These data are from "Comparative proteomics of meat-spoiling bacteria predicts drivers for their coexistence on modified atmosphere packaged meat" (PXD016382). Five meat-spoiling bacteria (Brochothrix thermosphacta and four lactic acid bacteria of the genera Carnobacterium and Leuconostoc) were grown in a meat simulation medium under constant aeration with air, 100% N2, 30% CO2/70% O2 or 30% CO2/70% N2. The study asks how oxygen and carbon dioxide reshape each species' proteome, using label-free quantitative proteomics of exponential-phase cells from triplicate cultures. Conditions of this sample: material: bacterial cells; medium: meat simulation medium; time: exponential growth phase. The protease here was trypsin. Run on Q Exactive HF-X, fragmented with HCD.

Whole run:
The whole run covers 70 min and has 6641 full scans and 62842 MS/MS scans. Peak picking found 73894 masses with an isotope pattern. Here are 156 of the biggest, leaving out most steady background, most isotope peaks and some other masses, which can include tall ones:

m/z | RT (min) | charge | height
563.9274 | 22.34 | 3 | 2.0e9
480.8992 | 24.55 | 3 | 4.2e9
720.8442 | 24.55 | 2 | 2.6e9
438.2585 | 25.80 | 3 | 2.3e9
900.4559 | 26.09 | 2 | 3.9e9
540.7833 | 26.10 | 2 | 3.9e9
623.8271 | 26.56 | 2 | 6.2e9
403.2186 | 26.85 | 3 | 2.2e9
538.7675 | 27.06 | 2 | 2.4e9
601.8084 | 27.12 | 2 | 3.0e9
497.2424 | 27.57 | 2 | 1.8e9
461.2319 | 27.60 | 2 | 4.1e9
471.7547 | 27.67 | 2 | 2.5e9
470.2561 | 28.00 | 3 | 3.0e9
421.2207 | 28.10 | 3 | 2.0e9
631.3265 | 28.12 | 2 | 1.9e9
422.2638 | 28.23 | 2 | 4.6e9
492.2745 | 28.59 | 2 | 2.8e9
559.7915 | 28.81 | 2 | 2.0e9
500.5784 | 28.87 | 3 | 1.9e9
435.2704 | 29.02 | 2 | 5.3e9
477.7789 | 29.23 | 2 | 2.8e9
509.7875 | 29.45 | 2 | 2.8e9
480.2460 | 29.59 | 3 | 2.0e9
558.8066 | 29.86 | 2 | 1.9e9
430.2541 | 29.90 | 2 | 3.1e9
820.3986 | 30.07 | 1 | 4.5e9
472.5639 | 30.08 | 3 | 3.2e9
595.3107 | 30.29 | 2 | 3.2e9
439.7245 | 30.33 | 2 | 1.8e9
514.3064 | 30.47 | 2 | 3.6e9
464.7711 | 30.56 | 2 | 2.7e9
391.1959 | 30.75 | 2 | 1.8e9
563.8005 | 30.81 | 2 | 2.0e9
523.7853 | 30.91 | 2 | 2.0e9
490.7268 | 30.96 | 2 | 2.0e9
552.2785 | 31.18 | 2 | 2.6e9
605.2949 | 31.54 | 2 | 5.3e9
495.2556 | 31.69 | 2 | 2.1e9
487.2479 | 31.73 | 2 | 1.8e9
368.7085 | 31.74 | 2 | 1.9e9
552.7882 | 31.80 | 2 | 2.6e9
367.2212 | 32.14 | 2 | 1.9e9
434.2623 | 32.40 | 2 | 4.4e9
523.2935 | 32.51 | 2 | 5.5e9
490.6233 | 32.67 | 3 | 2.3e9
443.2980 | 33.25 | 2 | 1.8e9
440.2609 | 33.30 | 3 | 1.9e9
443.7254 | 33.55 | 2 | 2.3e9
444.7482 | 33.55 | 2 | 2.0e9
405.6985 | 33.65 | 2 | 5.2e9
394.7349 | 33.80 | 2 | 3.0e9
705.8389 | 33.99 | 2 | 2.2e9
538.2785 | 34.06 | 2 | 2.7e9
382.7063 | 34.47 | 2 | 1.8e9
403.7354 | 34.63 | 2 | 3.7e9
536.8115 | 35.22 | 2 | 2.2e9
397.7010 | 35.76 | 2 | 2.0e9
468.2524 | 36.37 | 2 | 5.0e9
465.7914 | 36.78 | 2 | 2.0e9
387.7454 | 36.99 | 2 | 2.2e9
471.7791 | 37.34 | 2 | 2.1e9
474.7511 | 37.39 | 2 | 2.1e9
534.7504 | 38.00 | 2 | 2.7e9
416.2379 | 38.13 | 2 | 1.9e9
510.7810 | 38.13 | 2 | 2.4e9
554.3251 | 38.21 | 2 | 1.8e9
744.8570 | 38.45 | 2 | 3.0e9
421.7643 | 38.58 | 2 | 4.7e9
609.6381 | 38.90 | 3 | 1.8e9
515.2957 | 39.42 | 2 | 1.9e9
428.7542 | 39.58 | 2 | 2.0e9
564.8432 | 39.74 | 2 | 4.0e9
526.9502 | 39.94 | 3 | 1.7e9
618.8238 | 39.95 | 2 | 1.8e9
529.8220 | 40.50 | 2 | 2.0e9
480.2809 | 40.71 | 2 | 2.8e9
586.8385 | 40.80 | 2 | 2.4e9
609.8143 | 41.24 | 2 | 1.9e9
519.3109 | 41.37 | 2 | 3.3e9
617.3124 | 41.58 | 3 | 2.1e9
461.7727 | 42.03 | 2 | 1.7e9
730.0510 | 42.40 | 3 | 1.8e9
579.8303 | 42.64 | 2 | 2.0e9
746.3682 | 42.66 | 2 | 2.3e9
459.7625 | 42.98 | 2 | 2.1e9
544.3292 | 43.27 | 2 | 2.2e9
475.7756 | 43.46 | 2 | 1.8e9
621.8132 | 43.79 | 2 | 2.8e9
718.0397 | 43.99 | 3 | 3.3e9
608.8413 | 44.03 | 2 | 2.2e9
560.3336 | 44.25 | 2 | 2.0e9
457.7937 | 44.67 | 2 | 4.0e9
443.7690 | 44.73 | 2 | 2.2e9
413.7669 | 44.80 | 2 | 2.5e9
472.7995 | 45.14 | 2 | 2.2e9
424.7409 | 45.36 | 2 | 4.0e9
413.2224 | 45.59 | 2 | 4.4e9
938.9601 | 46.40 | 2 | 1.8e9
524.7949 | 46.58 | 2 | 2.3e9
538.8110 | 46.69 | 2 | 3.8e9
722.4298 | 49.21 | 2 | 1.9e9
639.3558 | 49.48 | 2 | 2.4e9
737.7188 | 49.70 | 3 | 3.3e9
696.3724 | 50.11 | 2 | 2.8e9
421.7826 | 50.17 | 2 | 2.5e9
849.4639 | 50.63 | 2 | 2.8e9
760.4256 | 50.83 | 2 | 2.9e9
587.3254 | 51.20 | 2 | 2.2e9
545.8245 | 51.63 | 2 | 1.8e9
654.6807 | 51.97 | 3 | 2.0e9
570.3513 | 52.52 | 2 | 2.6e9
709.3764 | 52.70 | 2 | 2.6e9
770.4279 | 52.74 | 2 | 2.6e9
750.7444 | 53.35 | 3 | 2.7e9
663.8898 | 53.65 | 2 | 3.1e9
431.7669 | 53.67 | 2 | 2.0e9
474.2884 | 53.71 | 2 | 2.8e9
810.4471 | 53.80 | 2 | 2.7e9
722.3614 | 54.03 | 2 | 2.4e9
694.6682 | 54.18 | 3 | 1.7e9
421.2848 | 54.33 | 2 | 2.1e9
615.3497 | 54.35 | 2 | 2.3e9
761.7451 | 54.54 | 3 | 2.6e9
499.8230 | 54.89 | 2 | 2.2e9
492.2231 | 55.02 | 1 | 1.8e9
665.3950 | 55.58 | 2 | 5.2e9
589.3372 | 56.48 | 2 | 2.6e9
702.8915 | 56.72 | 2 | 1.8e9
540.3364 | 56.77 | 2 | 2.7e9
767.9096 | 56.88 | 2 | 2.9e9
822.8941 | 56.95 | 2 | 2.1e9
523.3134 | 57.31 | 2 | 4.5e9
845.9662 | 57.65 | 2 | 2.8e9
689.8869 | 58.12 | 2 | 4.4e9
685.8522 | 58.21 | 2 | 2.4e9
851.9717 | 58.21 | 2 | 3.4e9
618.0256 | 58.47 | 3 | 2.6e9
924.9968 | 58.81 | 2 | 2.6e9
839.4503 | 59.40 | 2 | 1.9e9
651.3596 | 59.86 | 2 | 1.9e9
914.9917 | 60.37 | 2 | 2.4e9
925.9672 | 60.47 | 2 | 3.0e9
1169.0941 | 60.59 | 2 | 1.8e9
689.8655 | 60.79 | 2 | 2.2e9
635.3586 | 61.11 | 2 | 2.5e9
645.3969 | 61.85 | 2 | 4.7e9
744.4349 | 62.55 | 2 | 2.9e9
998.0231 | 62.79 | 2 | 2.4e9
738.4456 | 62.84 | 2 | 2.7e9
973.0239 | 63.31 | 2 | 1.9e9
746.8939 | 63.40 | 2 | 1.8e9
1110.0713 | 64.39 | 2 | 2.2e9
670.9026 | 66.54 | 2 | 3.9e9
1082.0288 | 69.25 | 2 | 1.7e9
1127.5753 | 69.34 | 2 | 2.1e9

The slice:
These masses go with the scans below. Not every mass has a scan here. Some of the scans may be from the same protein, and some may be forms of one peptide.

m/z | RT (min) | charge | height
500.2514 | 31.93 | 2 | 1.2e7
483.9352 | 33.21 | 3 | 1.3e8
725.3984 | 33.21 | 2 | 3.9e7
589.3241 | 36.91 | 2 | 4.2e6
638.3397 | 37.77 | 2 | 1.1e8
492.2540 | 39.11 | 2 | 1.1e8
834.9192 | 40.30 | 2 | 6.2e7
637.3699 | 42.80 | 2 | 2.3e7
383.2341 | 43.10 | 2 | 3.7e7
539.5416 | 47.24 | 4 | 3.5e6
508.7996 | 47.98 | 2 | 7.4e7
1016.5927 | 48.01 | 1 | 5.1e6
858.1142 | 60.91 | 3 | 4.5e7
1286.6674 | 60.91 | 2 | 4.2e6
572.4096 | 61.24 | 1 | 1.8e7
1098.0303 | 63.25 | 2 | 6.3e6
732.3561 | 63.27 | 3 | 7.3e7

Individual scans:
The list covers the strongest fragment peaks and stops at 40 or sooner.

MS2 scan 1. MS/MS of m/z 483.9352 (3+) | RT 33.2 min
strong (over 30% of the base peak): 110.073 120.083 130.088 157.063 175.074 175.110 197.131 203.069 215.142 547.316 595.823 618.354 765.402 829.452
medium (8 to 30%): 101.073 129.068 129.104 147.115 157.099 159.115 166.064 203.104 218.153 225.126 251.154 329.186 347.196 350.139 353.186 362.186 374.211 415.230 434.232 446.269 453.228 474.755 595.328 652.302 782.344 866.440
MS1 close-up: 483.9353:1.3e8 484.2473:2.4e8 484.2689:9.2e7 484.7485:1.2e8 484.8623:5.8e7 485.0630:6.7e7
Likeliest peptide: EIQIHPTVQQEK
Confidence in the match: 0.60
Other candidates: something unlisted (confidence 0.40)
Source protein: Flavocytochrome c (RAK27_07835, A0AAW9K2B2), if the peptide is right
Peak annotations: 110.073 = immonium H, 130.088 = y_1-NH3, 147.115 = y_1, 215.142 = a_2, 225.126 = b_2-H2O, 353.186 = b_3-H2O, 415.230 = y_7^2+, 474.755 = y_8-H2O^2+, 595.328 = y_10-H2O^2+, 595.823 = y_10-NH3^2+, 829.452 = y_7

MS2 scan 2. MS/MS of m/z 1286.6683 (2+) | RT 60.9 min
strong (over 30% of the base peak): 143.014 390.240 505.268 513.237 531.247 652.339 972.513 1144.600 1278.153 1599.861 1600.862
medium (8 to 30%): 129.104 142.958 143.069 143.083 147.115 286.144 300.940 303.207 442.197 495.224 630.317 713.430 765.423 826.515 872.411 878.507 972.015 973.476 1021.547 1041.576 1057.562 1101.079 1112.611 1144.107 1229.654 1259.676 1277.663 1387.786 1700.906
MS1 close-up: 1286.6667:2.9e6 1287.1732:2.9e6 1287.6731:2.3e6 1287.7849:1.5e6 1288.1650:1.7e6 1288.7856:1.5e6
Likeliest peptide: DAVSSAVNQTPDKFAYLIFDSGVK
Confidence in the match: 0.99
Source protein: Flavocytochrome c (RAK27_07835, A0AAW9K2B2)
Peak annotations: 129.104 = y_1-H2O, 147.115 = y_1, 286.144 = b_3, 303.207 = y_3, 390.240 = y_4, 442.197 = b_5-H2O, 505.268 = y_5, 513.237 = b_6-H2O, 531.247 = b_6, 630.317 = b_7, 652.339 = y_6, 765.423 = y_7, 878.507 = y_8, 972.015 = y_17^2+, 972.513 = y_17^2+ isotope, 973.476 = b_10, 1021.547 = y_18^2+, 1041.576 = y_9, 1112.611 = y_10, 1144.107 = y_21^2+, 1144.600 = y_21^2+ isotope, 1259.676 = y_11, 1277.663 = p-H2O^2+, 1278.153 = p-NH3^2+, 1387.786 = y_12, 1599.861 = y_14, 1600.862 = y_14 isotope, 1700.906 = y_15

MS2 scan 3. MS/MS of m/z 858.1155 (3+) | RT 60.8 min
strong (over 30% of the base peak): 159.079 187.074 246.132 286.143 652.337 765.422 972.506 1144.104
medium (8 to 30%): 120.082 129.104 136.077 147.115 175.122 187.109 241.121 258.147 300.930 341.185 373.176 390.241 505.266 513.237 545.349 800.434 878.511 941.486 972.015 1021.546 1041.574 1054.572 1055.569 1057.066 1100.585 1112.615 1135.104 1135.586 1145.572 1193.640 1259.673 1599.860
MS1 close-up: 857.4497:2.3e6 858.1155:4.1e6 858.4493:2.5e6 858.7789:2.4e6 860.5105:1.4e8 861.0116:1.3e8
Same neutral mass as scan 2, at another charge and at about the same time. Shared peaks include scan 2's y_8, y_9, y_10, y_11, y_14, y_17^2+, y_18^2+ and y_21^2+.
Likeliest peptide: DAVSSAVNQTPDKFAYLIFDSGVK
Confidence in the match: 0.99
Source protein: Flavocytochrome c (RAK27_07835, A0AAW9K2B2)
Peak annotations: 120.082 = immonium F, 129.104 = y_1-H2O, 136.077 = immonium Y, 147.115 = y_1, 159.079 = a_2, 187.074 = b_2, 187.109 = y_4-NH3^2+, 258.147 = a_3, 286.143 = b_3, 341.185 = int. PDK, 373.176 = b_4, 390.241 = y_4, 505.266 = y_5, 513.237 = b_6-H2O, 652.337 = y_6, 765.422 = y_7, 800.434 = y_14^2+, 878.511 = y_8, 972.015 = y_17^2+, 1021.546 = y_18^2+, 1041.574 = y_9, 1057.066 = y_19^2+, 1100.585 = y_20^2+, 1112.615 = y_10, 1135.104 = y_21-H2O^2+, 1135.586 = y_21-NH3^2+, 1144.104 = y_21^2+, 1193.640 = y_22^2+, 1259.673 = y_11, 1599.860 = y_14

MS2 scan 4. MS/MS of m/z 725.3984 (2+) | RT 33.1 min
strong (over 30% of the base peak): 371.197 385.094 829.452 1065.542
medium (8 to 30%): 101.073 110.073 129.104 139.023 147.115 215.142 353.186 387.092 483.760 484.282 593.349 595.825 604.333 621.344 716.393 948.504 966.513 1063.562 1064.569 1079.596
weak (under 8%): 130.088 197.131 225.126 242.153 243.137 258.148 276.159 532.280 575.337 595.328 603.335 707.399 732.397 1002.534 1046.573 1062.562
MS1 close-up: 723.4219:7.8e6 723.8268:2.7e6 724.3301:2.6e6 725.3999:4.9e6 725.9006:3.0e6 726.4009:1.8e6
Likeliest peptide: EIQIHPTVQQEK
Confidence in the match: 0.99
Source protein: Flavocytochrome c (RAK27_07835, A0AAW9K2B2)
Peak annotations: 101.073 = immonium Q, 110.073 = immonium H, 129.104 = y_1-H2O, 130.088 = y_1-NH3, 147.115 = y_1, 215.142 = a_2, 225.126 = b_2-H2O, 242.153 = int. IQ, 243.137 = b_2, 258.148 = y_2-H2O, 276.159 = y_2, 353.186 = b_3-H2O, 371.197 = b_3, 483.760 = y_8^2+, 484.282 = b_4, 532.280 = y_4, 593.349 = a_5, 595.328 = y_10-H2O^2+, 595.825 = y_10-NH3^2+, 603.335 = b_5-H2O, 604.333 = y_10^2+, 621.344 = b_5, 716.393 = p-H2O^2+, 732.397 = y_6, 829.452 = y_7, 948.504 = y_8-H2O, 966.513 = y_8, 1046.573 = b_9, 1062.562 = y_9-NH3, 1079.596 = y_9

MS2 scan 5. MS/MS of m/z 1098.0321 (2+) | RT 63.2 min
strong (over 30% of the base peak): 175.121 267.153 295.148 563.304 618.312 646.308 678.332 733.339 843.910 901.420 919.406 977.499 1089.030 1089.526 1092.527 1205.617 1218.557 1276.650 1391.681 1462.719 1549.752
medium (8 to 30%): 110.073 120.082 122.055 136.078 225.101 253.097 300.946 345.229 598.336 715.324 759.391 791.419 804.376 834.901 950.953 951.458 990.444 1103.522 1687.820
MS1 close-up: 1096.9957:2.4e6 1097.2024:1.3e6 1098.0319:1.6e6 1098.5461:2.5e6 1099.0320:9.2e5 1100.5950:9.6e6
Likeliest peptide: FFVDHSADAIDWLDSMGIR
Confidence in the match: 0.99
Source protein: Flavocytochrome c (RAK27_07835, A0AAW9K2B2)
Peak annotations: 110.073 = immonium H, 120.082 = immonium F, 175.121 = y_1, 225.101 = int. HS, 253.097 = int. DH, 267.153 = a_2, 295.148 = b_2, 345.229 = y_3, 563.304 = y_5, 618.312 = a_5, 646.308 = b_5, 678.332 = y_6, 715.324 = b_6-H2O, 733.339 = b_6, 791.419 = y_7, 804.376 = b_7, 834.901 = y_15-H2O^2+, 843.910 = y_15^2+, 901.420 = y_16^2+, 919.406 = b_8, 950.953 = y_17^2+, 951.458 = y_17^2+ isotope, 977.499 = y_8, 990.444 = b_9, 1089.030 = p-H2O^2+, 1089.526 = p-H2O^2+ isotope, 1092.527 = y_9, 1103.522 = b_10, 1205.617 = y_10, 1218.557 = b_11, 1276.650 = y_11, 1391.681 = y_12, 1462.719 = y_13, 1549.752 = y_14

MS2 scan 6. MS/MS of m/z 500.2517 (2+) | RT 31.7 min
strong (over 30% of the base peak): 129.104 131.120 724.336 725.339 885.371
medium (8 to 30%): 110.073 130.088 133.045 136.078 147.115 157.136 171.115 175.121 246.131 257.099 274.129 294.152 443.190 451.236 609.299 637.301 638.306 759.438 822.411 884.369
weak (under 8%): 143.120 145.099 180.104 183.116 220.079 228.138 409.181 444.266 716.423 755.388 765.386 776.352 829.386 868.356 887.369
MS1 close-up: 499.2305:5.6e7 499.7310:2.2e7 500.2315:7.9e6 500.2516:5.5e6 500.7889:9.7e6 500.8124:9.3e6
Likeliest peptide: LGGYTVDM[+15.9949]K
Confidence in the match: 0.90
Source protein: Flavocytochrome c (RAK27_07835, A0AAW9K2B2)
Peak annotations: 129.104 = y_1-H2O, 130.088 = y_1-NH3, 136.078 = immonium Y, 143.120 = a_2, 147.115 = y_1, 171.115 = b_2, 228.138 = b_3, 294.152 = y_2, 409.181 = y_3, 609.299 = y_5, 765.386 = y_7-CH4SO, 822.411 = y_8-CH4SO, 829.386 = y_7
Looks chimeric with: IC[+57.0215]SGEFER [z=2] - 175.121 = y_1, 451.236 = y_3, 637.301 = y_5, 724.336 = y_6, 884.369 = y_7

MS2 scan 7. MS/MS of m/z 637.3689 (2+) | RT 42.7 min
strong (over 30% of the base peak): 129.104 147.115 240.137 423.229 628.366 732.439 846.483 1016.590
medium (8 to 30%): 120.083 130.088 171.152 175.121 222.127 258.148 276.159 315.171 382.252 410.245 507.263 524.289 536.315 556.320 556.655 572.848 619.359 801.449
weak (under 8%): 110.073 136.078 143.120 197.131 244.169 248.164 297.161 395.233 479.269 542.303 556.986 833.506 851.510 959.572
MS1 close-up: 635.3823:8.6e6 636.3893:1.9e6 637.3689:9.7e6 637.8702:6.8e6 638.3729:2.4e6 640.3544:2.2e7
Likeliest peptide: EKGLNPVIFEK
Confidence in the match: 0.99
Source protein: Flavocytochrome c (RAK27_07835, A0AAW9K2B2)
Peak annotations: 120.083 = immonium F, 129.104 = y_1-H2O, 130.088 = y_1-NH3, 147.115 = y_1, 197.131 = int. PV, 240.137 = b_2-H2O, 258.148 = b_2, 276.159 = y_2, 297.161 = b_3-H2O, 315.171 = b_3, 410.245 = b_4-H2O, 423.229 = y_3, 524.289 = b_5-H2O, 536.315 = y_4, 542.303 = b_5, 572.848 = y_10^2+, 628.366 = p-H2O^2+, 732.439 = y_6, 833.506 = b_8-H2O, 846.483 = y_7, 851.510 = b_8, 959.572 = y_8, 1016.590 = y_9

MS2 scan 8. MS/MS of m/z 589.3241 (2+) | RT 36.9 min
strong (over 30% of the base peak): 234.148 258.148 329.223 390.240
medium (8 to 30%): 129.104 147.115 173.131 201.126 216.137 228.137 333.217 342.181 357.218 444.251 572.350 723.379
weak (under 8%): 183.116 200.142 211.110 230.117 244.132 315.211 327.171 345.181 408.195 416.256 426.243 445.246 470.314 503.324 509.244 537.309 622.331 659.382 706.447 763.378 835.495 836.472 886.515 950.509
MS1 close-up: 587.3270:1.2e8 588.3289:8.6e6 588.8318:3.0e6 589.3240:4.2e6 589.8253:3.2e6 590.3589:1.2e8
Likeliest peptide: LNNLTITGGM[+15.9949]K
Confidence in the match: 0.60
Other candidates: LNNITITGGM[+15.9949]K (confidence 0.30)
Source protein: Flavocytochrome c (RAK27_07835, A0AAW9K2B2)
Peak annotations, assuming the first: 129.104 = y_1-H2O, 147.115 = y_1, 200.142 = a_2, 211.110 = b_2-NH3, 228.137 = b_2, 342.181 = b_3, 408.195 = y_4, 445.246 = y_5-CH4SO, 509.244 = y_5, 622.331 = y_6, 659.382 = y_7-CH4SO, 723.379 = y_7, 836.472 = y_8, 886.515 = y_9-CH4SO, 950.509 = y_9

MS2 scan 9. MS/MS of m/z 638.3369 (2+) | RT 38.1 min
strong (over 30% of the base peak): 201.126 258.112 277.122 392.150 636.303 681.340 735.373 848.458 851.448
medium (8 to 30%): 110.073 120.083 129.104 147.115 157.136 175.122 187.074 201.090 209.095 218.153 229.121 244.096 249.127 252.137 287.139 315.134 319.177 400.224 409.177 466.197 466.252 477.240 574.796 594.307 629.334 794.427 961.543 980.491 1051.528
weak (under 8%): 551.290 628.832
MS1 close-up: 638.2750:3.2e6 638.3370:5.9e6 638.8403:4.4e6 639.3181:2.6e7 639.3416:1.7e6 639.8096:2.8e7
Likeliest peptide: GEGAILVSSTGER
Confidence in the match: 0.99
Source protein: Flavocytochrome c (RAK27_07835, A0AAW9K2B2)
Peak annotations: 175.122 = y_1, 187.074 = b_2, 244.096 = b_3, 258.112 = int. EGA, 287.139 = y_2-NH3, 315.134 = b_4, 629.334 = p-H2O^2+, 636.303 = y_6, 735.373 = y_7, 848.458 = y_8, 961.543 = y_9
Looks chimeric with: EPAEGISQFSGR [z=2] - 319.177 = y_3, 594.307 = y_5, 681.340 = y_6, 794.427 = y_7, 851.448 = y_8, 980.491 = y_9, 1051.528 = y_10

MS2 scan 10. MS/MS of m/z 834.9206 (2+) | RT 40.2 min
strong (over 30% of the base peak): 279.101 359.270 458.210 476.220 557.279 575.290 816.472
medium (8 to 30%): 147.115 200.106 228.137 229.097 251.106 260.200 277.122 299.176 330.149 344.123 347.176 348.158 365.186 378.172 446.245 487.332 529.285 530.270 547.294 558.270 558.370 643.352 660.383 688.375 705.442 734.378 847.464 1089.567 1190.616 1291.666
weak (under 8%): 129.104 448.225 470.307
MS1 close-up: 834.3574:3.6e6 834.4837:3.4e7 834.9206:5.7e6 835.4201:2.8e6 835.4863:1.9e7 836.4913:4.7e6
Likeliest peptide: DYVTTNQIGSTGDGIK
Confidence in the match: 0.99
Source protein: Flavocytochrome c (RAK27_07835, A0AAW9K2B2)
Peak annotations: 129.104 = y_1-H2O, 147.115 = y_1, 251.106 = a_2, 260.200 = y_2, 279.101 = b_2, 378.172 = b_3, 734.378 = y_8, 847.464 = y_9, 1089.567 = y_11, 1190.616 = y_12, 1291.666 = y_13

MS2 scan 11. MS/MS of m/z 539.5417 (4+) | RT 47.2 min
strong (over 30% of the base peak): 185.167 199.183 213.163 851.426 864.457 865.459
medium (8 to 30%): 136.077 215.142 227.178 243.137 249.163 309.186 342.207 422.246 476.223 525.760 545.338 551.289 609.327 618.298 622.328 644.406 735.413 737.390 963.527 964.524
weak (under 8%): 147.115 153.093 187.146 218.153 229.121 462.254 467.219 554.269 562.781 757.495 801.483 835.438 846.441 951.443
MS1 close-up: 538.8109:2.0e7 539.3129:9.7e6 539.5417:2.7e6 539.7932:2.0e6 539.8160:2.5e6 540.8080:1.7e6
Likeliest peptide: THRPEDGSAVGQYLVN[+0.9840]GLIK
Confidence in the match: 0.85
Other candidates: something unlisted (confidence 0.15)
Source protein: Flavocytochrome c (RAK27_07835, A0AAW9K2B2)
Peak annotations: 136.077 = immonium Y, 147.115 = y_1, 187.146 = y_3^2+, 467.219 = b_9-H2O^2+, 476.223 = b_9^2+, 525.760 = b_10^2+, 545.338 = y_5, 554.269 = b_11^2+, 618.298 = b_12^2+, 644.406 = y_6, 757.495 = y_7, 951.443 = b_9

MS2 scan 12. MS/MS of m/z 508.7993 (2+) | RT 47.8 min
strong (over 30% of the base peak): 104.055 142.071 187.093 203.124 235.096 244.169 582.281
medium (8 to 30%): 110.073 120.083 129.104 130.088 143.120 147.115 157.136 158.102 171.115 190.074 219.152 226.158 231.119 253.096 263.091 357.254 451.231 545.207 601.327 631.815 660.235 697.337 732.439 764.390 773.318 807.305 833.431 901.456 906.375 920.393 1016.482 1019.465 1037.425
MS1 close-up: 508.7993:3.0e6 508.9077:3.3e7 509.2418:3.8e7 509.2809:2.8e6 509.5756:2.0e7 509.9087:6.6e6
Likeliest peptide: GLNPVIFEK
Confidence in the match: 0.90
Source protein: Flavocytochrome c (RAK27_07835, A0AAW9K2B2)
Peak annotations: 120.083 = immonium F, 130.088 = y_1-NH3, 143.120 = a_2, 147.115 = y_1, 171.115 = b_2, 732.439 = y_6

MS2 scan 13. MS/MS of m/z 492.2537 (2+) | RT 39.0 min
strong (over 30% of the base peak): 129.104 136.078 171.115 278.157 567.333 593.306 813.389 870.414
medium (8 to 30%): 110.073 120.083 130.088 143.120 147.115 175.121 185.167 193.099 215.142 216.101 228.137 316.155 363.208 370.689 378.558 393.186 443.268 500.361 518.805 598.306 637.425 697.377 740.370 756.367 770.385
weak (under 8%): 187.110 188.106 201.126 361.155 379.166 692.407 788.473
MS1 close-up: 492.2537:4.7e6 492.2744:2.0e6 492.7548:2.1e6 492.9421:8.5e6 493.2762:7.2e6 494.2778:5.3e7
Relative to scan 6, the neutral mass is about 16.00 Da lighter. The peaks in common include scan 6's b_2, b_3 and y_1. Moved by the same mass: that scan's y_2 to 278.157, y_3 to 393.186, y_5 to 593.306, y_7 to 813.389.
Likeliest peptide: LGGYTVDMK
Confidence in the match: 0.99
Source protein: Flavocytochrome c (RAK27_07835, A0AAW9K2B2)
Peak annotations: 129.104 = y_1-H2O, 130.088 = y_1-NH3, 136.078 = immonium Y, 143.120 = a_2, 147.115 = y_1, 171.115 = b_2, 201.126 = int. TV, 228.137 = b_3, 278.157 = y_2, 316.155 = int. TVD, 379.166 = int. GGYT, 393.186 = y_3, 593.306 = y_5, 756.367 = y_6, 813.389 = y_7, 870.414 = y_8

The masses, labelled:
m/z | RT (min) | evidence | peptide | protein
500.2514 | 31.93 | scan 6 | LGGYTVDM[+15.9949]K | Flavocytochrome c (A0AAW9K2B2)
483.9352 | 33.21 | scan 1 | EIQIHPTVQQEK (uncertain) | Flavocytochrome c (A0AAW9K2B2), if the peptide is right
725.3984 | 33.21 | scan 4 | EIQIHPTVQQEK | Flavocytochrome c (A0AAW9K2B2)
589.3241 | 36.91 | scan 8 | LNNLTITGGM[+15.9949]K (I or L uncertain) | Flavocytochrome c (A0AAW9K2B2)
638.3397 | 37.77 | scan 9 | GEGAILVSSTGER | Flavocytochrome c (A0AAW9K2B2)
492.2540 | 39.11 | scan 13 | LGGYTVDMK | Flavocytochrome c (A0AAW9K2B2)
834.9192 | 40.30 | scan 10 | DYVTTNQIGSTGDGIK | Flavocytochrome c (A0AAW9K2B2)
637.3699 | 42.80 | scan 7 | EKGLNPVIFEK | Flavocytochrome c (A0AAW9K2B2)
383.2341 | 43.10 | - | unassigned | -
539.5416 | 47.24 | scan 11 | THRPEDGSAVGQYLVN[+0.9840]GLIK | Flavocytochrome c (A0AAW9K2B2)
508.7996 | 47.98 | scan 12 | GLNPVIFEK | Flavocytochrome c (A0AAW9K2B2)
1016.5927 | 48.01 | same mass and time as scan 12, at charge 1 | GLNPVIFEK | Flavocytochrome c (A0AAW9K2B2)
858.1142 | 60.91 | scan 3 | DAVSSAVNQTPDKFAYLIFDSGVK | Flavocytochrome c (A0AAW9K2B2)
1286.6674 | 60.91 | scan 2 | DAVSSAVNQTPDKFAYLIFDSGVK | Flavocytochrome c (A0AAW9K2B2)
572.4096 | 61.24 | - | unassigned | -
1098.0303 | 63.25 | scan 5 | FFVDHSADAIDWLDSMGIR | Flavocytochrome c (A0AAW9K2B2)
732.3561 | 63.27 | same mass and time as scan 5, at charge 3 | FFVDHSADAIDWLDSMGIR | Flavocytochrome c (A0AAW9K2B2)

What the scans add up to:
- Scans 2, 3, 4, 5, 6, 7, 8, 9, 10, 11, 12 and 13: 10 peptides of Flavocytochrome c (RAK27_07835, A0AAW9K2B2). These scans cover residues 85-95, 149-178, 182-201, 269-284, 289-309, 319-331 and 340-363 of its 510 residues. Scan 1 may belong here too.